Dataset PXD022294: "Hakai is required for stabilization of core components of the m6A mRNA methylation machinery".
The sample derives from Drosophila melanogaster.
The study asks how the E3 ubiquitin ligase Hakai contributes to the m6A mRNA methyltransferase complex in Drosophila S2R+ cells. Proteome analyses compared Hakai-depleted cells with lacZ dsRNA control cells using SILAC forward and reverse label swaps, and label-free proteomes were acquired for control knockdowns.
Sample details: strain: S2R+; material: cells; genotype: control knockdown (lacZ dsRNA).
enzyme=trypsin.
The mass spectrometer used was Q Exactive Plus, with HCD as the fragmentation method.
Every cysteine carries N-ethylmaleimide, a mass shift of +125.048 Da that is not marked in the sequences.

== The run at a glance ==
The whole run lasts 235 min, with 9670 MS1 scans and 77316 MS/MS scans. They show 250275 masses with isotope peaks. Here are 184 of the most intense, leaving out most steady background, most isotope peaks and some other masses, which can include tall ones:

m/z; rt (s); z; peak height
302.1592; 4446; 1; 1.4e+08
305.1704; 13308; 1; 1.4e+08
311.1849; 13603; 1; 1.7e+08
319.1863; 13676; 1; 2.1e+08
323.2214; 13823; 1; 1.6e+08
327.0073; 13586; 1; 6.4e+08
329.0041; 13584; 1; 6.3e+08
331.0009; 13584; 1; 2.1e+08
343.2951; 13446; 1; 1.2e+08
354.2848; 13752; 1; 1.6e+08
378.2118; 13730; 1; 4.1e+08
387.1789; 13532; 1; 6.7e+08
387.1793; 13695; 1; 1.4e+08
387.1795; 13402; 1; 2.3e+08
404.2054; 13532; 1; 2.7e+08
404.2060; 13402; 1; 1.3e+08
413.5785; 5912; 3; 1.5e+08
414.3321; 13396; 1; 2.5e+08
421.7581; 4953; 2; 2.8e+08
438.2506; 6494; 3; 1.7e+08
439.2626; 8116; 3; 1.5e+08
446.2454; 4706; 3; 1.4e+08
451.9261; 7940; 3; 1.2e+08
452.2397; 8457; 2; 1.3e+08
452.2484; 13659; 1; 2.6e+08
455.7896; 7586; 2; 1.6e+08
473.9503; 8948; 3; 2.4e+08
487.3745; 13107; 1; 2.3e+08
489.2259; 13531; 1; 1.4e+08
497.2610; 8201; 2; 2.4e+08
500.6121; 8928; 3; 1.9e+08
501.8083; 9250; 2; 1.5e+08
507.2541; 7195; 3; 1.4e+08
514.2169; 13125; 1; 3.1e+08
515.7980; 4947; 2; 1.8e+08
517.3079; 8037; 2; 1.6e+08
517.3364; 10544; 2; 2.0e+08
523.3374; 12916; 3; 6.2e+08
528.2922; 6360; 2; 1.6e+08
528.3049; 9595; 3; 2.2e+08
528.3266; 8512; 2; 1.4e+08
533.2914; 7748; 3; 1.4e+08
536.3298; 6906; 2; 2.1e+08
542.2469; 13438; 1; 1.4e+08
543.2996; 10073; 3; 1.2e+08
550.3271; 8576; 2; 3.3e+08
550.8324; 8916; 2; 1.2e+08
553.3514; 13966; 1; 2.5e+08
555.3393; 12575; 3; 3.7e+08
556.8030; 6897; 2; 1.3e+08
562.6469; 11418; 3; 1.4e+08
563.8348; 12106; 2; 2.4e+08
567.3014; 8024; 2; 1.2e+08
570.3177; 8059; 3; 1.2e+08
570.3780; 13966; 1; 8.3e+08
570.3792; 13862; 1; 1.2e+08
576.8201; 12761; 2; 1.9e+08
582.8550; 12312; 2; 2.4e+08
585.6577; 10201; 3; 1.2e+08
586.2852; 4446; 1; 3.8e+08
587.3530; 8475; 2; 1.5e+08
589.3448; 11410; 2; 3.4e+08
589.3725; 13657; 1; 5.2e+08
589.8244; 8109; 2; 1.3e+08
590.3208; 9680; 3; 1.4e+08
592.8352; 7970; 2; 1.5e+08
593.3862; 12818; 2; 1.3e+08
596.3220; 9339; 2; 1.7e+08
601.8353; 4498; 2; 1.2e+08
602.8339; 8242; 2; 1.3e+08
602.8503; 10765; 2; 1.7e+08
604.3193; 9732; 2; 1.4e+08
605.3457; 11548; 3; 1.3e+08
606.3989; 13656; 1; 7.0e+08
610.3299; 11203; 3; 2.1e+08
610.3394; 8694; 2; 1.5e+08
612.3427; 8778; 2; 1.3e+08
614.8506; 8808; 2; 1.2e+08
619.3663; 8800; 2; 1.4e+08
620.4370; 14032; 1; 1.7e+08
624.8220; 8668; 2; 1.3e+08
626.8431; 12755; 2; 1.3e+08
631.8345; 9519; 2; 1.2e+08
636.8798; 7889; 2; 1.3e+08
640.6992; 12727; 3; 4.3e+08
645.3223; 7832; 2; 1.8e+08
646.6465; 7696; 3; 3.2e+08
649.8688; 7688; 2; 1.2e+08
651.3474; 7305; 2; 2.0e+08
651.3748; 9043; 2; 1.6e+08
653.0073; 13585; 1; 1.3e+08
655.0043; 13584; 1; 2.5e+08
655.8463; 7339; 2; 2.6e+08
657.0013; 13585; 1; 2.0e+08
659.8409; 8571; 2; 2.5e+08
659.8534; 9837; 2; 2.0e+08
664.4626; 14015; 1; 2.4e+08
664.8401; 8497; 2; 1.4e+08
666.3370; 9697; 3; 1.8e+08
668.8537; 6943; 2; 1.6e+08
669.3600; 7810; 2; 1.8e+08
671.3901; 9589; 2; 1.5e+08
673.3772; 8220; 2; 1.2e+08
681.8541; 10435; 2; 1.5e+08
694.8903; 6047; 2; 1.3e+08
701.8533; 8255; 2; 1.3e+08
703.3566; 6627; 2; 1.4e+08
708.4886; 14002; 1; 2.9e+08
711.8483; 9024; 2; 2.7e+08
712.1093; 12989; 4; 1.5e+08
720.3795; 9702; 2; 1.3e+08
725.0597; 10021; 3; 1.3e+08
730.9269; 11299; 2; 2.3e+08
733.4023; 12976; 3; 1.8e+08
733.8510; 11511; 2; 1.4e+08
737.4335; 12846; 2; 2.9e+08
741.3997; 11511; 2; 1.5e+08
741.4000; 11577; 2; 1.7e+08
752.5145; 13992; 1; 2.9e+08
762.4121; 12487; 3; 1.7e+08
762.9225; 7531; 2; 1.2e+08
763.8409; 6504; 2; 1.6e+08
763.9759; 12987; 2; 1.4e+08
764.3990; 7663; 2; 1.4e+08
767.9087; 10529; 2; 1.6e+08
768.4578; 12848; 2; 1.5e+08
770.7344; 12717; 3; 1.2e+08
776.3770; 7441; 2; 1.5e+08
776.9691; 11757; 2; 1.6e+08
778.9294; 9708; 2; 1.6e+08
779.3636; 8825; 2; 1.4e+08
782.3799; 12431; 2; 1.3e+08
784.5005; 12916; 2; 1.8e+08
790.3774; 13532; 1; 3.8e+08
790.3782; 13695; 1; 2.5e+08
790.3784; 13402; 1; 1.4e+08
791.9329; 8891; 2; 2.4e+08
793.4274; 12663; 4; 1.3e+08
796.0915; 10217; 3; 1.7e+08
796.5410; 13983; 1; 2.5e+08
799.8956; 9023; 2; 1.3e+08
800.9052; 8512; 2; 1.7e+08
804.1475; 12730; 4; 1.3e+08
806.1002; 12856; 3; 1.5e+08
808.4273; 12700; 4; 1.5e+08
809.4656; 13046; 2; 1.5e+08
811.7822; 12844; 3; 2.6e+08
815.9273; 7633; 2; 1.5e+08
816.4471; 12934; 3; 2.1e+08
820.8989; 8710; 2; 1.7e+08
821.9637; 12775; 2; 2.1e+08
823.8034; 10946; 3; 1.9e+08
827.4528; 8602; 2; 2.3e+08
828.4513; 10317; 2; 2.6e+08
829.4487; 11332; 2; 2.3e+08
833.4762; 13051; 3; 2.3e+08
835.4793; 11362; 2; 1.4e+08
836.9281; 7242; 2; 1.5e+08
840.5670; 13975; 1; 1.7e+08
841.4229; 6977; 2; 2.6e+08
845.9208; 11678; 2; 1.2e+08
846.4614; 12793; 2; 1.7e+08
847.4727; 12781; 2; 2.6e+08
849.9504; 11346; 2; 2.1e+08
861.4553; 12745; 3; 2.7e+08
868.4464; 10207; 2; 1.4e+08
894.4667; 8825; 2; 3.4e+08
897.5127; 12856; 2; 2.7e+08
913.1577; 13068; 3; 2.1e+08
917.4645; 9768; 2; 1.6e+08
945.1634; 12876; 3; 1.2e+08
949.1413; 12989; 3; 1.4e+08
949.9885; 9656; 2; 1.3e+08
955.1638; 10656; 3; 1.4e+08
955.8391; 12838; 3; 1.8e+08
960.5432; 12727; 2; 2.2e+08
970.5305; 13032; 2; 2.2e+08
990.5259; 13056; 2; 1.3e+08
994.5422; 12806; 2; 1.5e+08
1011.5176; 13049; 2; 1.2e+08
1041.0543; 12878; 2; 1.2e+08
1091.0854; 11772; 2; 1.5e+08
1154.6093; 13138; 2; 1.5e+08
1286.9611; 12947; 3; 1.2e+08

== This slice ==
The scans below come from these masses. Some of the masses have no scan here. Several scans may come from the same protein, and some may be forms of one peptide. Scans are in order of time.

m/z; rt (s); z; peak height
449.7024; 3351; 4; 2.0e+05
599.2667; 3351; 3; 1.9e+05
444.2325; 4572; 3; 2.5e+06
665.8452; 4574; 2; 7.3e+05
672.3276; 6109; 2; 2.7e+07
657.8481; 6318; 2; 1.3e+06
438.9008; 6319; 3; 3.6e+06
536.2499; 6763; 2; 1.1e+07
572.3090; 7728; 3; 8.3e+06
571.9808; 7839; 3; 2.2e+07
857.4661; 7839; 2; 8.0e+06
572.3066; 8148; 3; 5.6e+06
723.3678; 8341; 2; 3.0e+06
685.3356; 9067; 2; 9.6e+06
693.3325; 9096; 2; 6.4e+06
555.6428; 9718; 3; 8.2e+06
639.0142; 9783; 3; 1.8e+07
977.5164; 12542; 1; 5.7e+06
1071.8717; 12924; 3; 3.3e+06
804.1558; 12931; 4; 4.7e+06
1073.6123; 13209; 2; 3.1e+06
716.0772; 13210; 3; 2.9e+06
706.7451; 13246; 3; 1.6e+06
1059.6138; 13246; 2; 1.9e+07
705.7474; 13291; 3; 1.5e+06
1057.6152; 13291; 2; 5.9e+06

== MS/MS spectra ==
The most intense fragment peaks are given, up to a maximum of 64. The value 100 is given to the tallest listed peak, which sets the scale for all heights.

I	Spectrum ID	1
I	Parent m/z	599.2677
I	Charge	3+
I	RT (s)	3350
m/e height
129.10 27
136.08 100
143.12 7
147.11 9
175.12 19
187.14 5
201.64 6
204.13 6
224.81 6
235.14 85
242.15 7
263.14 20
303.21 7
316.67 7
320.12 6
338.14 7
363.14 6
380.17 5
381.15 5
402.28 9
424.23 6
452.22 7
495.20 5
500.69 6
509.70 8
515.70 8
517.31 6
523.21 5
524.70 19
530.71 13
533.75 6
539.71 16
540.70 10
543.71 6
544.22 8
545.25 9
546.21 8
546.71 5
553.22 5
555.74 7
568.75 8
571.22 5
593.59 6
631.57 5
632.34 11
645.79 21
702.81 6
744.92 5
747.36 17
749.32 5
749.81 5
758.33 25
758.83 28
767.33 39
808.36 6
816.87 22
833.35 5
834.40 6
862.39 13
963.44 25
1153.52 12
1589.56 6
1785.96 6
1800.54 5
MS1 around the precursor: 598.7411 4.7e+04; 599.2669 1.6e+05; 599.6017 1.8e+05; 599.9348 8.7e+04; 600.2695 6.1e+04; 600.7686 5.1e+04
Peak identities: 136.08 (Y immonium); 175.12 (y1); 201.64 (y3(2+)); 235.14 (a2); 263.14 (b2); 303.21 (y2); 316.67 (y5(2+)); 363.14 (internal-ENH-H2O); 381.15 (internal-ENH); 402.28 (y3); 517.31 (y4); 544.22 (internal-HW[Trp->Kynurenin]TD); 571.22 (internal-ENHW[Trp->Kynurenin]); 593.59 (p-NH3(3+)); 632.34 (y5); 645.79 (y10(2+)); 702.81 (y11(2+)); 747.36 (y6); 758.33 (y12-H2O(2+)); 758.83 (y12-NH3(2+)); 767.33 (y12(2+)); 816.87 (y13(2+)); 833.35 (b6); 862.39 (y7); 963.44 (y8); 1153.52 (y9)
ID: YVENHW[Trp->Kynurenin]TDDDDVKR - 90%
From: Importin-9 (Ipo9, Q9VGP4)

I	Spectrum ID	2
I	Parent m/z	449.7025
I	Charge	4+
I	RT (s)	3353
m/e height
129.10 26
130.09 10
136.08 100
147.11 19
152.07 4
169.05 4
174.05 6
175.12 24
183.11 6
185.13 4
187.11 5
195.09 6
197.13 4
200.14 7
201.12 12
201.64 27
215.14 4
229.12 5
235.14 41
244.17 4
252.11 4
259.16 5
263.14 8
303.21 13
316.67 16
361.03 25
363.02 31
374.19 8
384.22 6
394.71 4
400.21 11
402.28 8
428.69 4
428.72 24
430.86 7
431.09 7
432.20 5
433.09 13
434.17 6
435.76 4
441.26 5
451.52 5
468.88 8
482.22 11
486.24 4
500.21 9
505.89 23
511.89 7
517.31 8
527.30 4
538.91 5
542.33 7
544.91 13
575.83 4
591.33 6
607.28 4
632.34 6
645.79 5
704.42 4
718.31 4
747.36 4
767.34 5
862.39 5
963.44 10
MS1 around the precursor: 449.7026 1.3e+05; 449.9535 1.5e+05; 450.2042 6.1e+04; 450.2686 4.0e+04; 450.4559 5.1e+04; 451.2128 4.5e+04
The same neutral mass as scan 1, at another charge and at about the same time. Recurring here: that scan's y4, y5, y5(2+), y6, y7, y8, y10(2+) and y12(2+).
Peak identities: 136.08 (Y immonium); 175.12 (y1); 201.12 (internal-VE-CO); 201.64 (y3(2+)); 229.12 (internal-VE); 235.14 (a2); 252.11 (internal-NH); 259.16 (y4(2+)); 263.14 (b2); 303.21 (y2); 316.67 (y5(2+)); 374.19 (y6(2+)); 402.28 (y3); 430.86 (y10(3+)); 468.88 (y11(3+)); 482.22 (y8(2+)); 511.89 (y12(3+)); 517.31 (y4); 544.91 (y13(3+)); 632.34 (y5); 645.79 (y10(2+)); 747.36 (y6); 767.34 (y12(2+)); 862.39 (y7); 963.44 (y8)
ID: YVENHW[Trp->Kynurenin]TDDDDVKR - 85%
From: Importin-9 (Ipo9, Q9VGP4)

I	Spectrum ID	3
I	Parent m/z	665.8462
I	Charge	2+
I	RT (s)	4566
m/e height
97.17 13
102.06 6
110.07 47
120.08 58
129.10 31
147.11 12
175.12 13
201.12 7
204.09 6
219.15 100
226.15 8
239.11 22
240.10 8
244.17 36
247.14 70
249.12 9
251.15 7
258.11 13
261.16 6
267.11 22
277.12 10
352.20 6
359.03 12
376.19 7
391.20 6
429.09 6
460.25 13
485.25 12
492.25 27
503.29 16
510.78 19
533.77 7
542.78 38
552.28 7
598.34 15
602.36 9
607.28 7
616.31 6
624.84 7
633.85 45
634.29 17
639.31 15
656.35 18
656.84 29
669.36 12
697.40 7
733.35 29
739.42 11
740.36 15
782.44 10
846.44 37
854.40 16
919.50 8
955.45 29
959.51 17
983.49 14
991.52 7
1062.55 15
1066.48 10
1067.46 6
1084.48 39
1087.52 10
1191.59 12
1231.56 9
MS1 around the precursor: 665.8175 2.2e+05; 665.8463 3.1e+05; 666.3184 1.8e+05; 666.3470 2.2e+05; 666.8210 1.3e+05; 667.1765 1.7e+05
Peak identities: 102.06 (E immonium); 110.07 (H immonium); 120.08 (F immonium); 129.10 (y1-H2O); 147.11 (y1); 219.15 (a2); 226.15 (y2-H2O); 239.11 (internal-TH); 244.17 (y2); 247.14 (b2); 249.12 (internal-FT); 251.15 (internal-HL); 352.20 (internal-THL); 391.20 (y3); 460.25 (y8-CH4SO(2+)); 485.25 (b4); 492.25 (y8(2+)); 510.78 (y9-CH4SO(2+)); 533.77 (y9-H2O(2+)); 542.78 (y9(2+)); 598.34 (b5); 616.31 (y10(2+)); 633.85 (p-CH4SO(2+)); 634.29 (y5); 656.84 (p-H2O(2+)); 669.36 (y6-CH4SO); 697.40 (b6); 733.35 (y6); 782.44 (y7-CH4SO); 846.44 (y7); 919.50 (y8-CH4SO); 983.49 (y8); 1087.52 (b9)
ID: VFTHLVNEM[Oxidation]PK - 99%
From: Importin-9 (Ipo9, Q9VGP4)

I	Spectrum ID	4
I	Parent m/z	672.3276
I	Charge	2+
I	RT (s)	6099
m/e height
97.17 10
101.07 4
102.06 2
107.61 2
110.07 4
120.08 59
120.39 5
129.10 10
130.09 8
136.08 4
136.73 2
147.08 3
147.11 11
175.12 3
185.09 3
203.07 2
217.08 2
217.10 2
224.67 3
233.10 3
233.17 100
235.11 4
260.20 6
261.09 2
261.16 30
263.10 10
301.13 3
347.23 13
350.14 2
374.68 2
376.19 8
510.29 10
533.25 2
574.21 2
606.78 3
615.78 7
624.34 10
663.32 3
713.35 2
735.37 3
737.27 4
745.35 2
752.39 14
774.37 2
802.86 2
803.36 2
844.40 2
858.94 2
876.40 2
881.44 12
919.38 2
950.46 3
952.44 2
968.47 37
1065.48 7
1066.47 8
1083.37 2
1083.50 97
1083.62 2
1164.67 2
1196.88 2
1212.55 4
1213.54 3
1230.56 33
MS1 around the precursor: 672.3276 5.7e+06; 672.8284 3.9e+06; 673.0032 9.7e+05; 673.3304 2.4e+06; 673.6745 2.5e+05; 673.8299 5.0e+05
Peak identities: 101.07 (Q immonium); 102.06 (E immonium); 120.08 (F immonium); 129.10 (y1-H2O); 130.09 (y1-NH3); 136.08 (Y immonium); 147.11 (y1); 203.07 (internal-DS); 217.08 (internal-SE); 233.17 (a2); 235.11 (internal-FD-CO); 260.20 (y2); 261.16 (b2); 263.10 (internal-FD); 347.23 (y3); 350.14 (internal-FDS); 376.19 (b3); 510.29 (y4); 533.25 (y9-H2O(2+)); 606.78 (y10-H2O(2+)); 615.78 (y10(2+)); 624.34 (y5); 663.32 (p-H2O(2+)); 735.37 (y6-NH3); 752.39 (y6); 881.44 (y7); 950.46 (y8-H2O); 968.47 (y8); 1065.48 (y9-H2O); 1066.47 (y9-NH3); 1083.50 (y9); 1212.55 (y10-H2O); 1213.54 (y10-NH3); 1230.56 (y10)
ID: IFDSEQNYSIK - 99%
From: Importin-9 (Ipo9, Q9VGP4)

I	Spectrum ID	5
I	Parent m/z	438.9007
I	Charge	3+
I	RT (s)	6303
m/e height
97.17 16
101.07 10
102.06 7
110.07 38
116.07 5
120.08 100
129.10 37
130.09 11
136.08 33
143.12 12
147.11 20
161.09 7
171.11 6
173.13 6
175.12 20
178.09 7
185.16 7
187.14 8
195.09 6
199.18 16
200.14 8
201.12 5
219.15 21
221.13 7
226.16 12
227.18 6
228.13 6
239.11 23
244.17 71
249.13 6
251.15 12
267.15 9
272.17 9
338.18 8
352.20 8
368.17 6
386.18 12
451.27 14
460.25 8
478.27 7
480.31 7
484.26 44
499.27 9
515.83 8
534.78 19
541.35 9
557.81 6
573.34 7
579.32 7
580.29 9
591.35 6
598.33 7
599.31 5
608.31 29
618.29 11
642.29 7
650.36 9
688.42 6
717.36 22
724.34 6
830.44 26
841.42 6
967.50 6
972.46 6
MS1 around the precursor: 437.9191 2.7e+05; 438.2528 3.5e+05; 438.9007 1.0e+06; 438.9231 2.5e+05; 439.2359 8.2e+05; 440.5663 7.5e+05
Relative to scan 3, this peptide measures about 16.00 Da lighter. Shared peaks include that scan's b5, y1 and y2. Shifted by that mass, divided by the ion's charge: scan 3's y5 to 618.29, y6 to 717.36, y7 to 830.44, y8 to 967.50, y8(2+) to 484.26.
Peak identities: 102.06 (E immonium); 110.07 (H immonium); 120.08 (F immonium); 129.10 (y1-H2O); 130.09 (y1-NH3); 147.11 (y1); 219.15 (a2); 221.13 (internal-FT-CO); 226.16 (y2-H2O); 239.11 (internal-TH); 244.17 (y2); 249.13 (internal-FT); 251.15 (internal-HL); 352.20 (internal-THL); 368.17 (internal-FTH-H2O); 386.18 (internal-FTH); 451.27 (internal-THLV); 484.26 (y8(2+)); 499.27 (internal-FTHL); 534.78 (y9(2+)); 598.33 (b5); 599.31 (y10-H2O(2+)); 608.31 (y10(2+)); 618.29 (y5); 717.36 (y6); 830.44 (y7); 967.50 (y8)
ID: VFTHLVNEMPK - 99%
From: Importin-9 (Ipo9, Q9VGP4)

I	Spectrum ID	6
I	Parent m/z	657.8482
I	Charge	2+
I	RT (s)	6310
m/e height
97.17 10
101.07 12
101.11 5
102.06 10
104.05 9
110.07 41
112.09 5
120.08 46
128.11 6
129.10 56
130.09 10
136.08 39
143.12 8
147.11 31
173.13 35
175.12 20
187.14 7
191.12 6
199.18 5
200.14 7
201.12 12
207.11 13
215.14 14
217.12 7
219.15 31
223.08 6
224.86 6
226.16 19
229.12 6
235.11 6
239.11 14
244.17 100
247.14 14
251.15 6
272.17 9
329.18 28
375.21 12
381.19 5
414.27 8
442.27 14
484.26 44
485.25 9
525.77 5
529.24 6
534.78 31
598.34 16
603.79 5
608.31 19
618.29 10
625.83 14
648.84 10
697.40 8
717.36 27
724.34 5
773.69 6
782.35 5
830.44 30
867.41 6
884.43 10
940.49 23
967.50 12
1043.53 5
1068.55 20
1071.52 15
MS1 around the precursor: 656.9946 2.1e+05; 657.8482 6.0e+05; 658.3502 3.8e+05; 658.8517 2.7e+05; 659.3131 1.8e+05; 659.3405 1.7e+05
The same neutral mass as scan 5, in a different charge state and at about the same time. Shared peaks include scan 5's y2, y5, y6, y7, y8, y8(2+), y9(2+) and y10(2+).
Peak identities: 101.11 (K immonium); 102.06 (E immonium); 104.05 (M immonium); 110.07 (H immonium); 120.08 (F immonium); 129.10 (y1-H2O); 130.09 (y1-NH3); 147.11 (y1); 219.15 (a2); 226.16 (y2-H2O); 239.11 (internal-TH); 244.17 (y2); 247.14 (b2); 251.15 (internal-HL); 375.21 (y3); 484.26 (y8(2+)); 485.25 (b4); 525.77 (y9-H2O(2+)); 534.78 (y9(2+)); 598.34 (b5); 608.31 (y10(2+)); 618.29 (y5); 648.84 (p-H2O(2+)); 697.40 (b6); 717.36 (y6); 830.44 (y7); 940.49 (b8); 967.50 (y8); 1068.55 (y9)
ID: VFTHLVNEMPK - 99%
From: Importin-9 (Ipo9, Q9VGP4)

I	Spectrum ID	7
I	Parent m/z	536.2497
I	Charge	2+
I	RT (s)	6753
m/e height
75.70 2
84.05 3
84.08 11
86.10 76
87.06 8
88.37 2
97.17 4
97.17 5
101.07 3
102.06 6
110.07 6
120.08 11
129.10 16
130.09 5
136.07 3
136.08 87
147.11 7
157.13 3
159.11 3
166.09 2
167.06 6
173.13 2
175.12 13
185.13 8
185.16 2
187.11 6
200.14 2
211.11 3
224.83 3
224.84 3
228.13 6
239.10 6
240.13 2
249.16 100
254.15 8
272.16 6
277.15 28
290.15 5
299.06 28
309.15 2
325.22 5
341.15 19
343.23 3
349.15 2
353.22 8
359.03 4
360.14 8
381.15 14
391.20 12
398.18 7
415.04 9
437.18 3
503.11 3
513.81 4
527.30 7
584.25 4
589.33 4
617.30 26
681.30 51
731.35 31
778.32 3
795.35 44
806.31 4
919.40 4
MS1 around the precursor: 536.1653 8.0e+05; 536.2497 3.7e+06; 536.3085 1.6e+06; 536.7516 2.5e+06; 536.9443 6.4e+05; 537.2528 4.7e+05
Peak identities: 86.10 (L/I immonium); 87.06 (N immonium); 120.08 (F immonium); 136.08 (Y immonium); 175.12 (y1); 200.14 (internal-IN-CO); 228.13 (internal-IN); 249.16 (a2); 277.15 (b2); 290.15 (y2); 309.15 (y5-CH4SO(2+)); 341.15 (y5(2+)); 391.20 (b3); 398.18 (y6(2+)); 437.18 (y3); 584.25 (y4); 617.30 (b5-H2O); 681.30 (y5); 731.35 (y6-CH4SO); 778.32 (y6-NH3); 795.35 (y6)
ID: YINPFM[Oxidation]DR - 99%
From: Importin-9 (Ipo9, Q9VGP4)

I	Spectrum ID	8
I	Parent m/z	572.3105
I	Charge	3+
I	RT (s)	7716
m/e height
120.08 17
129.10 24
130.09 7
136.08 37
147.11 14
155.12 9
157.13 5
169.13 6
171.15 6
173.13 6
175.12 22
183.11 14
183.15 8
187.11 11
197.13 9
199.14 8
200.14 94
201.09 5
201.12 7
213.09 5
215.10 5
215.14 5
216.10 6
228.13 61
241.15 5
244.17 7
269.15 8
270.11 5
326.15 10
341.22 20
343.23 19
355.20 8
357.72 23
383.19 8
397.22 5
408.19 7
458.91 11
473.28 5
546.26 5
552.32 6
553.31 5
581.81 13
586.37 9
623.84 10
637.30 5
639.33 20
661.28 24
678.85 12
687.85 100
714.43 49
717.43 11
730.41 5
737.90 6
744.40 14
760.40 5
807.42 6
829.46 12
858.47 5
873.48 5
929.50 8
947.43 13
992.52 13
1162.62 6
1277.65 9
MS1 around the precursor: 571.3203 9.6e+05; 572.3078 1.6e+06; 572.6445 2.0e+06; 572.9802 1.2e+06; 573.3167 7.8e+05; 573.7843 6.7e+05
Peak identities: 136.08 (Y immonium); 175.12 (y1); 200.14 (a2); 213.09 (internal-PN[Deamidated]); 228.13 (b2); 270.11 (internal-PN[Deamidated]G); 341.22 (b3); 357.72 (y6(2+)); 383.19 (internal-LPN[Deamidated]G); 458.91 (y12(3+)); 546.26 (internal-PN[Deamidated]GLY); 581.81 (y10(2+)); 639.33 (y11(2+)); 661.28 (internal-PN[Deamidated]GLYD); 678.85 (y12-H2O(2+)); 687.85 (y12(2+)); 714.43 (y6); 744.40 (y13(2+)); 829.46 (y7); 992.52 (y8); 1162.62 (y10); 1277.65 (y11)
ID: NILPN[Deamidated]GLYDPNSKIR - 99%
From: Importin-9 (Ipo9, Q9VGP4)

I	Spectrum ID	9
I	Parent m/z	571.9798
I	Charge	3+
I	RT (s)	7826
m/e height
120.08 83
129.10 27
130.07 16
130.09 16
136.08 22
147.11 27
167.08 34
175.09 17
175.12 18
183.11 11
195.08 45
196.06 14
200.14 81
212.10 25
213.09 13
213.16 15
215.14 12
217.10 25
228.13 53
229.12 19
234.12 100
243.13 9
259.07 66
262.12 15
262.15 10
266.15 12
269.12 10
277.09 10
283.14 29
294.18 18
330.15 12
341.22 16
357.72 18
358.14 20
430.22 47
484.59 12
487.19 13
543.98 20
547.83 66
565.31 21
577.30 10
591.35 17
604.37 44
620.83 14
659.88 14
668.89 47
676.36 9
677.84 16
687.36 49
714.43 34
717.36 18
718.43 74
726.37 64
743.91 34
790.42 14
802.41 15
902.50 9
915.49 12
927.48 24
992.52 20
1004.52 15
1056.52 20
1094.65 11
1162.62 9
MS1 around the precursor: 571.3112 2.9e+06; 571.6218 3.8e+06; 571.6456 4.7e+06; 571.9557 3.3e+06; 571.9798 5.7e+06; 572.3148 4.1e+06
Compared with scan 8, this peptide measures about 0.99 Da lighter. Recurring here: that scan's b2, b3, y1, y6, y6(2+), y8 and y10. Moved by the same mass, divided by the ion's charge: that scan's y12(2+) to 687.36, y13(2+) to 743.91.
Peak identities: 136.08 (Y immonium); 175.12 (y1); 200.14 (a2); 228.13 (b2); 269.12 (internal-PNG); 341.22 (b3); 357.72 (y6(2+)); 687.36 (y12(2+)); 714.43 (y6); 743.91 (y13(2+)); 992.52 (y8); 1162.62 (y10)
ID: NILPNGLYDPNSKIR - 90%
From: Importin-9 (Ipo9, Q9VGP4)

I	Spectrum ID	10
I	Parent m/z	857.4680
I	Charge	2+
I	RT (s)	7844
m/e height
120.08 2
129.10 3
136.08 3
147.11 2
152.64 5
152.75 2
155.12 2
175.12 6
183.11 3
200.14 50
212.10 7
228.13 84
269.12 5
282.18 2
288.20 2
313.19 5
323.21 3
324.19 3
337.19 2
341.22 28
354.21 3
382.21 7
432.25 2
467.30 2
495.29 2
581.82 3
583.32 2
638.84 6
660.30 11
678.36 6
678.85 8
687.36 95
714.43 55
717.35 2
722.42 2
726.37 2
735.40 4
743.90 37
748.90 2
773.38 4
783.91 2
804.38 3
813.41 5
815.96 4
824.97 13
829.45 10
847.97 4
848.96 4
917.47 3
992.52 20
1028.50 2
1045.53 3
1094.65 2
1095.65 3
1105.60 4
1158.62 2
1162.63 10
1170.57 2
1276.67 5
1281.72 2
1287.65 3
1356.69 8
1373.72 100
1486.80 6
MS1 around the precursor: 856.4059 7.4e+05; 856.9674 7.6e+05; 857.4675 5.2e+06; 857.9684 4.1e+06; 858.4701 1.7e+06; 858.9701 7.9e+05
Same neutral mass as scan 9, in a different charge state and at about the same time. Shared peaks include that scan's b2, b3, y1, y6, y8, y10, y12(2+) and y13(2+).
Peak identities: 136.08 (Y immonium); 175.12 (y1); 200.14 (a2); 212.10 (internal-PN); 228.13 (b2); 269.12 (internal-PNG); 288.20 (y2); 323.21 (b3-H2O); 324.19 (b3-NH3); 341.22 (b3); 382.21 (internal-LPNG); 581.82 (y10(2+)); 638.84 (y11(2+)); 660.30 (internal-PNGLYD); 678.36 (y12-H2O(2+)); 678.85 (y12-NH3(2+)); 687.36 (y12(2+)); 714.43 (y6); 722.42 (b7); 735.40 (y13-NH3(2+)); 743.90 (y13(2+)); 829.45 (y7); 992.52 (y8); 1105.60 (y9); 1162.63 (y10); 1276.67 (y11); 1356.69 (y12-NH3); 1373.72 (y12); 1486.80 (y13)
ID: NILPNGLYDPNSKIR - 99%
From: Importin-9 (Ipo9, Q9VGP4)
Probably mixed in: IAQLELQLSNAEQQK/2 at m/z 856.97, with 147.11 (y1); 313.19 (b3); 717.35 (y6); 804.38 (y7); 917.47 (y8); 1045.53 (y9); 1158.62 (y10); 1287.65 (y11)

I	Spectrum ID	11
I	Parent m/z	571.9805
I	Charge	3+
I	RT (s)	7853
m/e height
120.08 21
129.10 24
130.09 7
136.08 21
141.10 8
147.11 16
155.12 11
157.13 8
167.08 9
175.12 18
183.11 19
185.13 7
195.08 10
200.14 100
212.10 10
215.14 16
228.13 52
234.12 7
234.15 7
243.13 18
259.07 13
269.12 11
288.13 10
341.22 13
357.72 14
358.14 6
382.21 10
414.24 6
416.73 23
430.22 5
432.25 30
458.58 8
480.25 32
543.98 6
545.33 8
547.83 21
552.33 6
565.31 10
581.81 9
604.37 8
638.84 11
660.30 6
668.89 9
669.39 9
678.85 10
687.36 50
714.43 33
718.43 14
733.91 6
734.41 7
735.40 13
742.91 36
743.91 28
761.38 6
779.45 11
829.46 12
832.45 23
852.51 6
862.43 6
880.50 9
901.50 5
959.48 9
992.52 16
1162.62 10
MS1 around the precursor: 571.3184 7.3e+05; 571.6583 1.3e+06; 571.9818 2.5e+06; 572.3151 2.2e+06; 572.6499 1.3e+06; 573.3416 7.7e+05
Same neutral mass as scan 10, at another charge and at about the same time. The peaks in common include that scan's y6, y7, y8, y10, y10(2+), y11(2+), y12(2+) and y13(2+).
Peak identities: 136.08 (Y immonium); 175.12 (y1); 200.14 (a2); 212.10 (internal-PN); 228.13 (b2); 269.12 (internal-PNG); 341.22 (b3); 357.72 (y6(2+)); 382.21 (internal-LPNG); 458.58 (y12(3+)); 581.81 (y10(2+)); 638.84 (y11(2+)); 660.30 (internal-PNGLYD); 678.85 (y12-NH3(2+)); 687.36 (y12(2+)); 714.43 (y6); 743.91 (y13(2+)); 829.46 (y7); 992.52 (y8); 1162.62 (y10)
ID: NILPNGLYDPNSKIR - 99%
From: Importin-9 (Ipo9, Q9VGP4)

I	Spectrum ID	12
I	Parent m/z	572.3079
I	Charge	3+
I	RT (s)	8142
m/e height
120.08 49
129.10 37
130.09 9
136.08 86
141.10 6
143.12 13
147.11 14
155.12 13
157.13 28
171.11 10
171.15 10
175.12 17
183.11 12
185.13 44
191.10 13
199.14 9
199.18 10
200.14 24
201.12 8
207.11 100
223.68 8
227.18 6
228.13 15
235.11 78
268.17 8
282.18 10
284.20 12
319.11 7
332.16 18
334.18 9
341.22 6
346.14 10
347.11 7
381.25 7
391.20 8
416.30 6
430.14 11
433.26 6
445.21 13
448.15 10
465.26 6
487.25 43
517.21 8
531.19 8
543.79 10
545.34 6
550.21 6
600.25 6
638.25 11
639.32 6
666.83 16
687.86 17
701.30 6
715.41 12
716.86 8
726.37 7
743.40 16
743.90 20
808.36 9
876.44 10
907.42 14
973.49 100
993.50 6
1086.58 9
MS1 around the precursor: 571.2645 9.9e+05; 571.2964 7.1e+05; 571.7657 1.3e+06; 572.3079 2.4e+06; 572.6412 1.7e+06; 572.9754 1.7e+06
The same precursor as scan 8, but 7 min later. A modification may sit on another residue here, which would move the fragments between the two sites. Recurring here: that scan's b2, b3, y1, y11(2+) and y12(2+).
Peak identities: 136.08 (Y immonium); 175.12 (y1); 200.14 (a2); 228.13 (b2); 341.22 (b3); 416.30 (y3); 639.32 (y11(2+)); 687.86 (y12(2+)); 715.41 (y6); 993.50 (y8)
ID: NILPNGLYDPN[Deamidated]SKIR - 75%
From: Importin-9 (Ipo9, Q9VGP4), if the peptide is right

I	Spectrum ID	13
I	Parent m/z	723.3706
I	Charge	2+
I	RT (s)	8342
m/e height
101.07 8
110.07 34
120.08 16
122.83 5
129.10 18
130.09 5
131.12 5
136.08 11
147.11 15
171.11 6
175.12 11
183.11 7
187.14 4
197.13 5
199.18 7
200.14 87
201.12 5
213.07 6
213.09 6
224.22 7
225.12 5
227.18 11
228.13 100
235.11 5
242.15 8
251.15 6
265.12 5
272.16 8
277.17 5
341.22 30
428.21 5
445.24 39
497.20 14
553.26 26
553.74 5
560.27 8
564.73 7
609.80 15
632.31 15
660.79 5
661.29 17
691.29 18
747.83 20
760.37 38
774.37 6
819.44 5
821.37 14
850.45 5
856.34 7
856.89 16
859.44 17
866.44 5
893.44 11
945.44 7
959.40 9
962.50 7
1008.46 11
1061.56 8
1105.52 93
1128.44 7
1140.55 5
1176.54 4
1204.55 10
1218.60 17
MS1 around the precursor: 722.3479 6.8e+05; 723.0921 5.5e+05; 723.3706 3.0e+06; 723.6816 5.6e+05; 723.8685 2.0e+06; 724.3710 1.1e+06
Relative to scan 8, this peptide measures about 269.18 Da lighter. The peaks in common include scan 8's b2 and b3. Moved by the same mass, divided by the ion's charge: that scan's y6 to 445.24 (y4 here), y7 to 560.27 (y5 here), y10 to 893.44 (y8 here), y11 to 1008.46 (y9 here), y12(2+) to 553.26 (y10(2+) here).
Peak identities: 129.10 (y1-H2O); 130.09 (y1-NH3); 136.08 (Y immonium); 147.11 (y1); 171.11 (internal-GL); 199.18 (internal-IL-CO); 200.14 (a2); 213.09 (internal-PN[Deamidated]); 227.18 (internal-IL); 228.13 (b2); 341.22 (b3); 428.21 (y4-NH3); 445.24 (y4); 553.26 (y10(2+)); 560.27 (y5); 609.80 (y11(2+)); 661.29 (internal-PN[Deamidated]GLYD); 893.44 (y8); 1008.46 (y9); 1105.52 (y10); 1218.60 (y11)
ID: NILPN[Deamidated]GLYDPNSK - 99%
From: Importin-9 (Ipo9, Q9VGP4)

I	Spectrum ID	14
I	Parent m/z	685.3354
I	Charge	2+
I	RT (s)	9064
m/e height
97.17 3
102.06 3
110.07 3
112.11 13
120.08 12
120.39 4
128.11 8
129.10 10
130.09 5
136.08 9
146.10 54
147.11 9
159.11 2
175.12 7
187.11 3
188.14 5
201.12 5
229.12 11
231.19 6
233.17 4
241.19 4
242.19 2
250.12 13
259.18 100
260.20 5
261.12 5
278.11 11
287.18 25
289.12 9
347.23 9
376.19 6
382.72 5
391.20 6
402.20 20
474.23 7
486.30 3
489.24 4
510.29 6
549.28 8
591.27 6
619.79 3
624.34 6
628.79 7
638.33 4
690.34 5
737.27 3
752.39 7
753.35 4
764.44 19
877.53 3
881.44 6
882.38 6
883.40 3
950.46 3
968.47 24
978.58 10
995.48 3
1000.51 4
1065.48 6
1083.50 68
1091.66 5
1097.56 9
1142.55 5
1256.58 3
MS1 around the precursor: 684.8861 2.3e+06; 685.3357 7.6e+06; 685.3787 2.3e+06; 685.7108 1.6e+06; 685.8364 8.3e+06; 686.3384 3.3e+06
Peak identities: no assignments
ID: no peptide assigned

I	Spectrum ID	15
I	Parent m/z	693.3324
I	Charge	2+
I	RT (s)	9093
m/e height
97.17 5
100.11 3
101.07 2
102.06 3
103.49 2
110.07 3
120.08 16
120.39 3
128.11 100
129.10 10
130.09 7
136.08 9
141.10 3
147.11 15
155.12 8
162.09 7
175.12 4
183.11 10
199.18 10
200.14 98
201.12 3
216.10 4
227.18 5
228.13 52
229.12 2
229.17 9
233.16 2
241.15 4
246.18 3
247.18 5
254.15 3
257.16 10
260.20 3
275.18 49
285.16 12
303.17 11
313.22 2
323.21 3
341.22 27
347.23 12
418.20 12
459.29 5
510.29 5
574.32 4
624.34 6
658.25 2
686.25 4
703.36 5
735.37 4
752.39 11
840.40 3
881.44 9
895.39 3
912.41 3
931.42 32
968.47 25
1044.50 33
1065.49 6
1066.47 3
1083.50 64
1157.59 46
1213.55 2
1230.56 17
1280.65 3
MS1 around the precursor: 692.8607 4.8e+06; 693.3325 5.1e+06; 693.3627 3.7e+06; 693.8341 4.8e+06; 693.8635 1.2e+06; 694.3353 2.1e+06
Relative to scan 4, the neutral mass is about 42.01 Da heavier. Shared peaks include that scan's y3, y4, y5, y6, y7, y8, y9 and y10. Shifted by that mass: scan 4's b2 to 303.17, b3 to 418.20.
Peak identities: 101.07 (Q immonium); 102.06 (E immonium); 120.08 (F immonium); 128.11 (a1); 129.10 (y1-H2O); 130.09 (y1-NH3); 136.08 (Y immonium); 147.11 (y1); 183.11 (internal-SI-H2O); 201.12 (internal-SI); 260.20 (y2); 275.18 (a2); 285.16 (b2-H2O); 303.17 (b2); 347.23 (y3); 418.20 (b3); 510.29 (y4); 624.34 (y5); 735.37 (y6-NH3); 752.39 (y6); 881.44 (y7); 968.47 (y8); 1065.49 (y9-H2O); 1066.47 (y9-NH3); 1083.50 (y9); 1213.55 (y10-NH3); 1230.56 (y10)
ID: [Acetyl]-IFDSEQNYSIK - 70%
From: Importin-9 (Ipo9, Q9VGP4), if the peptide is right

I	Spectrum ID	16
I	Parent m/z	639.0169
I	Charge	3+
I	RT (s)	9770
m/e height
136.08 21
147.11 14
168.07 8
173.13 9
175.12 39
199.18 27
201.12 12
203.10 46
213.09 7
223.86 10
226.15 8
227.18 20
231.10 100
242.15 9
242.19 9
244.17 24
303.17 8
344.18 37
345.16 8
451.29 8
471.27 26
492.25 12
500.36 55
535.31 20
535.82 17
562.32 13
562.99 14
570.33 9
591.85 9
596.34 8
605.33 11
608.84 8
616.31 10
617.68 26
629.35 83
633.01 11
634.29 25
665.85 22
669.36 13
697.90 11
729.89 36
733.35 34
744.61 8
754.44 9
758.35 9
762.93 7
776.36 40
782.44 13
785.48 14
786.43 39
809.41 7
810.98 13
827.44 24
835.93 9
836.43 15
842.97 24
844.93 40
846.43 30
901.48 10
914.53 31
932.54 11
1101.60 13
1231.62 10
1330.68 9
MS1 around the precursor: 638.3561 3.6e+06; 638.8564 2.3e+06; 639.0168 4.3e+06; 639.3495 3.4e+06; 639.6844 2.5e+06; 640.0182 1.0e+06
Relative to scan 3, the neutral mass is about 584.35 Da heavier. Shared peaks include that scan's y1, y2, y5, y6, y7, y8(2+) and y10(2+).
Peak identities: 147.11 (y1); 199.18 (internal-II-CO); 203.10 (a2); 213.09 (b2-H2O); 226.15 (y2-H2O); 227.18 (internal-II); 231.10 (b2); 242.19 (internal-IK); 244.17 (y2); 344.18 (b3); 492.25 (y8(2+)); 535.31 (b9(2+)); 562.32 (y14(3+)); 591.85 (b10(2+)); 605.33 (y15(3+)); 616.31 (y10(2+)); 617.68 (p-CH4SO(3+)); 633.01 (p-H2O(3+)); 634.29 (y5); 665.85 (y11(2+)); 669.36 (y6-CH4SO); 697.90 (y12-CH4SO(2+)); 729.89 (y12(2+)); 733.35 (y6); 754.44 (y13-CH4SO(2+)); 762.93 (b13(2+)); 782.44 (y7-CH4SO); 786.43 (y13(2+)); 810.98 (y14-CH4SO(2+)); 827.44 (b14-H2O(2+)); 842.97 (y14(2+)); 846.43 (y7); 914.53 (b8-H2O); 932.54 (b8); 1231.62 (y10); 1330.68 (y11)
ID: TEIIKVFTHLVNEM[Oxidation]PK - 99%
From: Importin-9 (Ipo9, Q9VGP4)

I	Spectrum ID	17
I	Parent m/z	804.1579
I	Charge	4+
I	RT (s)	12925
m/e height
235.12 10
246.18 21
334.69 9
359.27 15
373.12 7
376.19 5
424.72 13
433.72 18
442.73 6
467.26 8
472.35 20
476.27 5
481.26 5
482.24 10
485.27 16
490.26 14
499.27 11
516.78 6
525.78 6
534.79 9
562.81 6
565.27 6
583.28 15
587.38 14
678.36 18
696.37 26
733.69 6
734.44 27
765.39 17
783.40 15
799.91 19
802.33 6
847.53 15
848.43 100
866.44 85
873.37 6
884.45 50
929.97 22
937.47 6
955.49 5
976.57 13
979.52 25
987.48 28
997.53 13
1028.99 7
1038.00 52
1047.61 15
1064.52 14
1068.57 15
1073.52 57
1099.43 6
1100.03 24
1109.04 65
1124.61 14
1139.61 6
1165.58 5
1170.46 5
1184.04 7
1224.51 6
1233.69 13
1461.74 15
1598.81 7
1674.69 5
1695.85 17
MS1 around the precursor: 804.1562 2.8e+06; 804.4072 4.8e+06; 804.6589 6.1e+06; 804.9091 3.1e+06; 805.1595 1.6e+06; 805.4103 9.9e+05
Peak identities: 235.12 (internal-PH); 246.18 (y2); 359.27 (y3); 376.19 (internal-LFD); 433.72 (b9-H2O(2+)); 442.73 (b9(2+)); 472.35 (y4); 482.24 (b5); 490.26 (b10-H2O(2+)); 499.27 (b10(2+)); 525.78 (b11-H2O(2+)); 534.79 (b11(2+)); 565.27 (b6-H2O); 583.28 (b6); 587.38 (y5); 696.37 (b7); 734.44 (y6); 765.39 (b8-H2O); 783.40 (b8); 799.91 (y12(2+)); 847.53 (y7); 848.43 (y13(2+)); 866.44 (b9-H2O); 884.45 (b9); 929.97 (y14(2+)); 976.57 (y8); 979.52 (b10-H2O); 987.48 (y15(2+)); 997.53 (b10); 1028.99 (y16-H2O(2+)); 1038.00 (y16(2+)); 1047.61 (y9); 1064.52 (y17-H2O(2+)); 1068.57 (b11); 1073.52 (y17(2+)); 1100.03 (y18-H2O(2+)); 1109.04 (y18(2+)); 1139.61 (b12); 1165.58 (y19(2+)); 1184.04 (b21(2+)); 1233.69 (y10); 1461.74 (y11); 1598.81 (y12); 1695.85 (y13)
ID: SSVAHTISTIAATDYPHCWAELFDIIVK - 90%
From: Importin-9 (Ipo9, Q9VGP4)

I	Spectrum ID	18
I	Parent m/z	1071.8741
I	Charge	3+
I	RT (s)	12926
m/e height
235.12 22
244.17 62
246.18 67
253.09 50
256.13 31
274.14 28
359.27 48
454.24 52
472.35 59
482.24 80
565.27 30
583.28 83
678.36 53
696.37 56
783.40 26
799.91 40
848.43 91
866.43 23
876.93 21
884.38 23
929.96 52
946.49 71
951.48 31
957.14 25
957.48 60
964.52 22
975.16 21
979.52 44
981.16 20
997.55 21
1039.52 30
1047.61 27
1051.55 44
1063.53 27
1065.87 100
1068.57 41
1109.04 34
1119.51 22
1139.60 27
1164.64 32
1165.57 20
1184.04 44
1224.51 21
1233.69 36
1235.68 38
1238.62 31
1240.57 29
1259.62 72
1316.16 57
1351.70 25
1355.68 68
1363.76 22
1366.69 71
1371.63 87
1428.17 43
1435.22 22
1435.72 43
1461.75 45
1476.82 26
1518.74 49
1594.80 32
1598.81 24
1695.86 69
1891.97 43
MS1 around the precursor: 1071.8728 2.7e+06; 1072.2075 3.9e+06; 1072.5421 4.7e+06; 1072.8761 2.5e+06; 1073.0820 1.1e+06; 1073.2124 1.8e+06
The same neutral mass as scan 17, at another charge and at about the same time. Shared peaks include that scan's y10, y11, y12, y12(2+), y13, y13(2+), y14(2+) and y18(2+).
Peak identities: 235.12 (internal-PH); 246.18 (y2); 256.13 (b3-H2O); 274.14 (b3); 359.27 (y3); 454.24 (a5); 472.35 (y4); 482.24 (b5); 565.27 (b6-H2O); 583.28 (b6); 696.37 (b7); 783.40 (b8); 799.91 (y12(2+)); 848.43 (y13(2+)); 866.43 (b9-H2O); 876.93 (b17(2+)); 929.96 (y14(2+)); 979.52 (b10-H2O); 1047.61 (y9); 1065.87 (p-H2O(3+)); 1068.57 (b11); 1109.04 (y18(2+)); 1119.51 (b20(2+)); 1139.60 (b12); 1184.04 (b21(2+)); 1233.69 (y10); 1240.57 (b22(2+)); 1259.62 (y21(2+)); 1316.16 (y22(2+)); 1355.68 (b14); 1366.69 (y23(2+)); 1371.63 (b24(2+)); 1428.17 (b25(2+)); 1435.22 (y24(2+)); 1435.72 (y24(2+) isotope); 1461.75 (y11); 1518.74 (b15); 1598.81 (y12); 1695.86 (y13)
ID: SSVAHTISTIAATDYPHCWAELFDIIVK - 99%
From: Importin-9 (Ipo9, Q9VGP4)

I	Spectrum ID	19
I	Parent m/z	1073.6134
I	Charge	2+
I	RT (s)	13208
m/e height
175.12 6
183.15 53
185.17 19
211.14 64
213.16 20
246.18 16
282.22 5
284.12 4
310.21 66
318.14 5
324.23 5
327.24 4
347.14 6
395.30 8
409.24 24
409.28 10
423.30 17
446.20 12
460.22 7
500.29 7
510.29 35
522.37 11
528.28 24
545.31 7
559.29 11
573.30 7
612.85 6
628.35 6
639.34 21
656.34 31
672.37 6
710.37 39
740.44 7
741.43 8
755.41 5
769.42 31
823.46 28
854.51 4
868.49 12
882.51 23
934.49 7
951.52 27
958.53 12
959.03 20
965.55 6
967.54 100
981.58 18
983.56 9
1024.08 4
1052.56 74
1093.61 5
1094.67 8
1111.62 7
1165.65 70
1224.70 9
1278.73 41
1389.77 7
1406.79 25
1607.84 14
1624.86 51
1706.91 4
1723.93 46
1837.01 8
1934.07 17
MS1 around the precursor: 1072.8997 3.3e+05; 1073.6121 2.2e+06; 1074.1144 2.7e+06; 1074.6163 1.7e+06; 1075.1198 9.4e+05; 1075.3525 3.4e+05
Peak identities: 183.15 (internal-LP-CO); 185.17 (a2); 211.14 (internal-LP); 213.16 (b2); 246.18 (y2); 282.22 (a3); 310.21 (b3); 318.14 (internal-VW[Dioxidation]); 324.23 (internal-LPI); 347.14 (internal-W[Dioxidation]Q); 395.30 (a4); 409.24 (y3); 423.30 (b4); 446.20 (internal-VW[Dioxidation]Q); 460.22 (internal-W[Dioxidation]QL); 510.29 (y4); 522.37 (b5); 528.28 (internal-PIVW[Dioxidation]); 559.29 (internal-IVW[Dioxidation]Q); 573.30 (internal-W[Dioxidation]QLL); 639.34 (y5); 656.34 (internal-PIVW[Dioxidation]Q); 710.37 (y6); 740.44 (b6); 769.42 (internal-PIVW[Dioxidation]QL); 823.46 (y7); 868.49 (b7); 934.49 (y8-NH3); 951.52 (y8); 958.53 (y16-H2O(2+)); 959.03 (y16-NH3(2+)); 967.54 (y16(2+)); 981.58 (b8); 1024.08 (y17(2+)); 1052.56 (y9); 1094.67 (b9); 1165.65 (y10); 1278.73 (y11); 1389.77 (y12-NH3); 1406.79 (y12); 1607.84 (y13-NH3); 1624.86 (y13); 1706.91 (y14-NH3); 1723.93 (y14); 1837.01 (y15); 1934.07 (y16)
ID: VLPIVW[Dioxidation]QLLTQIAETYVK - 90%
From: Importin-9 (Ipo9, Q9VGP4)

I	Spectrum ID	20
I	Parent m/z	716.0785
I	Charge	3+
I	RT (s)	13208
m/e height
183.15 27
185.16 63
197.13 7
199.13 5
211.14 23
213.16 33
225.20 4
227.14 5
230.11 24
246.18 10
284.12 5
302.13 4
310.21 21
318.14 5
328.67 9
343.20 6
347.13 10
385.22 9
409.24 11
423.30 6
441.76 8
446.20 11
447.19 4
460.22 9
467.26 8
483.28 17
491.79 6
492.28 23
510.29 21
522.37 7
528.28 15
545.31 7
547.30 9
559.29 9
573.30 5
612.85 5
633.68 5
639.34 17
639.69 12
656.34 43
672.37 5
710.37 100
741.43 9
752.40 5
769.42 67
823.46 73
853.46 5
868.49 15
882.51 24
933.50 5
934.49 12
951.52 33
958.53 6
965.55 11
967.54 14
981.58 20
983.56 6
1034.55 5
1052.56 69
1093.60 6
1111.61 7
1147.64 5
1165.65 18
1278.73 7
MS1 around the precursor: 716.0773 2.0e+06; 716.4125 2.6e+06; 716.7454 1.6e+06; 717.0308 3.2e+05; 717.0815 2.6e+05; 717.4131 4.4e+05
Same neutral mass as scan 19, in a different charge state and at about the same time. Shared peaks include that scan's y5, y6, y7, y8, y9, y10, y11 and y16(2+).
Peak identities: 183.15 (internal-LP-CO); 185.16 (a2); 211.14 (internal-LP); 213.16 (b2); 230.11 (internal-TQ); 246.18 (y2); 284.12 (internal-AET-H2O); 302.13 (internal-AET); 310.21 (b3); 318.14 (internal-VW[Dioxidation]); 343.20 (internal-LTQ); 347.13 (internal-W[Dioxidation]Q); 409.24 (y3); 423.30 (b4); 446.20 (internal-VW[Dioxidation]Q); 460.22 (internal-W[Dioxidation]QL); 467.26 (y8-H2O(2+)); 492.28 (y4-H2O); 510.29 (y4); 522.37 (b5); 528.28 (internal-PIVW[Dioxidation]); 559.29 (internal-IVW[Dioxidation]Q); 573.30 (internal-W[Dioxidation]QLL); 639.34 (y5); 656.34 (internal-PIVW[Dioxidation]Q); 710.37 (y6); 769.42 (internal-PIVW[Dioxidation]QL); 823.46 (y7); 853.46 (y14-H2O(2+)); 868.49 (b7); 933.50 (y8-H2O); 934.49 (y8-NH3); 951.52 (y8); 958.53 (y16-H2O(2+)); 967.54 (y16(2+)); 981.58 (b8); 1034.55 (y9-H2O); 1052.56 (y9); 1147.64 (y10-H2O); 1165.65 (y10); 1278.73 (y11)
ID: VLPIVW[Dioxidation]QLLTQIAETYVK - 90%
From: Importin-9 (Ipo9, Q9VGP4)

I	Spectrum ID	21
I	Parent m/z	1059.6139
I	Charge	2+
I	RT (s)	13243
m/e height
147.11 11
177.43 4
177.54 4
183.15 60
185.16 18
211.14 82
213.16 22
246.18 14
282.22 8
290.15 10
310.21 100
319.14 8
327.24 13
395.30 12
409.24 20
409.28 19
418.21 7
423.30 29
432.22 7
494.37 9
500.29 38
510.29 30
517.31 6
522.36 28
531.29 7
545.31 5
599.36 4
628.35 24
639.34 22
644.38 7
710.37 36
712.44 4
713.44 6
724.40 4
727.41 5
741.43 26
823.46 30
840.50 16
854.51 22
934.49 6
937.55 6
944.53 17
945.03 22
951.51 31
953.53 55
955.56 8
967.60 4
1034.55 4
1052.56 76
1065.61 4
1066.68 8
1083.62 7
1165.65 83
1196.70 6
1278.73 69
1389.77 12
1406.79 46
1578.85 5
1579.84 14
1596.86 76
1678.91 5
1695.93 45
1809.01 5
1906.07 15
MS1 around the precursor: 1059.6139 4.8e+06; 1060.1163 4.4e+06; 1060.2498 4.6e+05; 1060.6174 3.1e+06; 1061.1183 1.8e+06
Against scan 19, the neutral mass is about 28.00 Da lighter. The peaks in common include that scan's y5, y6, y7, y8, y9, y10, y11 and y12. Moved by the same mass: that scan's b6 to 712.44, b7 to 840.50, y13 to 1596.86, y14 to 1695.93, y15 to 1809.01.
Peak identities: 147.11 (y1); 183.15 (internal-LP-CO); 185.16 (a2); 211.14 (internal-LP); 213.16 (b2); 246.18 (y2); 282.22 (a3); 290.15 (internal-VW[Trp->Kynurenin]); 310.21 (b3); 319.14 (internal-W[Trp->Kynurenin]Q); 395.30 (a4); 409.24 (y3); 418.21 (internal-VW[Trp->Kynurenin]Q); 423.30 (b4); 432.22 (internal-W[Trp->Kynurenin]QL); 494.37 (a5); 500.29 (internal-PIVW[Trp->Kynurenin]); 510.29 (y4); 522.36 (b5); 531.29 (internal-IVW[Trp->Kynurenin]Q); 545.31 (internal-W[Trp->Kynurenin]QLL); 628.35 (internal-PIVW[Trp->Kynurenin]Q); 639.34 (y5); 710.37 (y6); 712.44 (b6); 741.43 (internal-PIVW[Trp->Kynurenin]QL); 823.46 (y7); 840.50 (b7); 934.49 (y8-NH3); 944.53 (y16-H2O(2+)); 945.03 (y16-NH3(2+)); 951.51 (y8); 953.53 (y16(2+)); 1034.55 (y9-H2O); 1052.56 (y9); 1165.65 (y10); 1278.73 (y11); 1389.77 (y12-NH3); 1406.79 (y12); 1578.85 (y13-H2O); 1579.84 (y13-NH3); 1596.86 (y13); 1678.91 (y14-NH3); 1695.93 (y14); 1809.01 (y15); 1906.07 (y16)
ID: VLPIVW[Trp->Kynurenin]QLLTQIAETYVK - 90%
From: Importin-9 (Ipo9, Q9VGP4)

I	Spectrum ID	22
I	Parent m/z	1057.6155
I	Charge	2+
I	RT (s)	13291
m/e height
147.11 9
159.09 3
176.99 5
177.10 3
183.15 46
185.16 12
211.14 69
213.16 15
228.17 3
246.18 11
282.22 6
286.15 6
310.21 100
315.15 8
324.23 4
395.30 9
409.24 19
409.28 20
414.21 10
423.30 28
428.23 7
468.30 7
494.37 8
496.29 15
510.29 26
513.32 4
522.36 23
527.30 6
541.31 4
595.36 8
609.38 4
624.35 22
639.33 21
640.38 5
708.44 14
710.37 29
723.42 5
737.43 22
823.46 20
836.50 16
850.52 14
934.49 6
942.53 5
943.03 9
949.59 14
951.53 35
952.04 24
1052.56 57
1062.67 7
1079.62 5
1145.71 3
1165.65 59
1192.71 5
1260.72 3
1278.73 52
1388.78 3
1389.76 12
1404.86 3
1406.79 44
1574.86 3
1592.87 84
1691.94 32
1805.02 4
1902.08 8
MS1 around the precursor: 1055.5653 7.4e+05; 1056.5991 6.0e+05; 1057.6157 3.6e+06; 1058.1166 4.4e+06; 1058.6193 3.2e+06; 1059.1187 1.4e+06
Relative to scan 21, this peptide measures about 4.00 Da lighter. Shared peaks include that scan's y4, y5, y6, y7, y9, y10, y11 and y12. Shifted by that mass: scan 21's b6 to 708.44, b7 to 836.50, y13 to 1592.87, y14 to 1691.94, y15 to 1805.02.
Peak identities: 147.11 (y1); 159.09 (W immonium); 183.15 (internal-LP-CO); 185.16 (a2); 211.14 (internal-LP); 213.16 (b2); 228.17 (y2-H2O); 246.18 (y2); 282.22 (a3); 286.15 (internal-VW); 310.21 (b3); 315.15 (internal-WQ); 324.23 (internal-LPI); 395.30 (a4); 409.24 (y3); 414.21 (internal-VWQ); 423.30 (b4); 428.23 (internal-WQL); 494.37 (a5); 496.29 (internal-PIVW); 510.29 (y4); 522.36 (b5); 527.30 (internal-IVWQ); 541.31 (internal-WQLL); 624.35 (internal-PIVWQ); 639.33 (y5); 708.44 (b6); 710.37 (y6); 737.43 (internal-PIVWQL); 823.46 (y7); 836.50 (b7); 934.49 (y8-NH3); 942.53 (y16-H2O(2+)); 943.03 (y16-NH3(2+)); 949.59 (b8); 1052.56 (y9); 1062.67 (b9); 1145.71 (b10-H2O); 1165.65 (y10); 1260.72 (y11-H2O); 1278.73 (y11); 1388.78 (y12-H2O); 1389.76 (y12-NH3); 1404.86 (b12); 1406.79 (y12); 1574.86 (y13-H2O); 1592.87 (y13); 1691.94 (y14); 1805.02 (y15); 1902.08 (y16)
ID: VLPIVWQLLTQIAETYVK - 99%
From: Importin-9 (Ipo9, Q9VGP4)

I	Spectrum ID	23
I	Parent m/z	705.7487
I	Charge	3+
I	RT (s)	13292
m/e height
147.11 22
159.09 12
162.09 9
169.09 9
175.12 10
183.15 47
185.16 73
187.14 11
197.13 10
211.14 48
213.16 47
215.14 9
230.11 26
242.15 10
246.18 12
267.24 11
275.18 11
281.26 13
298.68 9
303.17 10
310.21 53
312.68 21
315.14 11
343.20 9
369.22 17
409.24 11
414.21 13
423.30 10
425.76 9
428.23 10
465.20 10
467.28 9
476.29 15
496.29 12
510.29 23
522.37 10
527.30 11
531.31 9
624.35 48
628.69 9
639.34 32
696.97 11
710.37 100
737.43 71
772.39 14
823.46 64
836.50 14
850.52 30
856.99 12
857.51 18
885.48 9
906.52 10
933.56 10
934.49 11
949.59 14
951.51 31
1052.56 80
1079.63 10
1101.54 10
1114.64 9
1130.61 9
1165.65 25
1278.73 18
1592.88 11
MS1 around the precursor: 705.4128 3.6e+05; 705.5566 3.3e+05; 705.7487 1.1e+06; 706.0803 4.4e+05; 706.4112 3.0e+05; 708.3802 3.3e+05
Peak identities: 147.11 (y1); 159.09 (W immonium); 183.15 (internal-LP-CO); 185.16 (a2); 187.14 (internal-LT-CO); 197.13 (internal-LT-H2O); 211.14 (internal-LP); 213.16 (b2); 215.14 (internal-LT); 230.11 (internal-TQ); 242.15 (internal-QL); 246.18 (y2); 310.21 (b3); 315.14 (internal-WQ); 343.20 (internal-LTQ); 409.24 (y3); 414.21 (internal-VWQ); 423.30 (b4); 428.23 (internal-WQL); 465.20 (internal-AETY); 496.29 (internal-PIVW); 510.29 (y4); 522.37 (b5); 527.30 (internal-IVWQ); 624.35 (internal-PIVWQ); 639.34 (y5); 710.37 (y6); 737.43 (internal-PIVWQL); 823.46 (y7); 836.50 (b7); 934.49 (y8-NH3); 949.59 (b8); 951.51 (y8); 1052.56 (y9); 1165.65 (y10); 1278.73 (y11); 1592.88 (y13)
ID: VLPIVWQLLTQIAETYVK selected as M+1 - 99%
From: Importin-9 (Ipo9, Q9VGP4)

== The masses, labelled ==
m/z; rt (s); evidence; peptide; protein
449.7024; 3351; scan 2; YVENHW[Trp->Kynurenin]TDDDDVKR; Ipo9
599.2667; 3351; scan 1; YVENHW[Trp->Kynurenin]TDDDDVKR; Ipo9
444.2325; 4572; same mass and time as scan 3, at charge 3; VFTHLVNEM[Oxidation]PK; Ipo9
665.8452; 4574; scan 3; VFTHLVNEM[Oxidation]PK; Ipo9
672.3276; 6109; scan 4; IFDSEQNYSIK; Ipo9
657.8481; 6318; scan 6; VFTHLVNEMPK; Ipo9
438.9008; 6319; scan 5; VFTHLVNEMPK; Ipo9
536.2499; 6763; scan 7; YINPFM[Oxidation]DR; Ipo9
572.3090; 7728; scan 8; NILPN[Deamidated]GLYDPNSKIR; Ipo9
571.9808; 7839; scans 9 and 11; NILPNGLYDPNSKIR; Ipo9
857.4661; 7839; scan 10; NILPNGLYDPNSKIR; Ipo9
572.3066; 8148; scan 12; NILPNGLYDPN[Deamidated]SKIR (uncertain); Ipo9, if the peptide is right
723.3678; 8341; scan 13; NILPN[Deamidated]GLYDPNSK; Ipo9
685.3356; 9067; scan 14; unlabelled; -
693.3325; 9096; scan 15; [Acetyl]-IFDSEQNYSIK (uncertain); Ipo9, if the peptide is right
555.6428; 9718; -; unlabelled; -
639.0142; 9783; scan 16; TEIIKVFTHLVNEM[Oxidation]PK; Ipo9
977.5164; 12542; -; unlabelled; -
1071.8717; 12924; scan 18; SSVAHTISTIAATDYPHCWAELFDIIVK; Ipo9
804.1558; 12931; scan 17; SSVAHTISTIAATDYPHCWAELFDIIVK; Ipo9
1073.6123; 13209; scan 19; VLPIVW[Dioxidation]QLLTQIAETYVK; Ipo9
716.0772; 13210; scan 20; VLPIVW[Dioxidation]QLLTQIAETYVK; Ipo9
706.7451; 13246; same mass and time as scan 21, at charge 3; VLPIVW[Trp->Kynurenin]QLLTQIAETYVK; Ipo9
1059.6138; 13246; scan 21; VLPIVW[Trp->Kynurenin]QLLTQIAETYVK; Ipo9
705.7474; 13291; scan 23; VLPIVWQLLTQIAETYVK selected as M+1; Ipo9
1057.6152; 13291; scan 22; VLPIVWQLLTQIAETYVK; Ipo9

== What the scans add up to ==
- Scans 1, 2, 3, 4, 5, 6, 7, 8, 9, 10, 11, 13, 16, 17, 18, 19, 20, 21, 22 and 23: 9 peptides of Importin-9 (Ipo9, Q9VGP4). These scans cover residues 76-89, 106-148, 188-198 and 257-298 of its 1018 residues. Scans 12 and 15 may belong here too.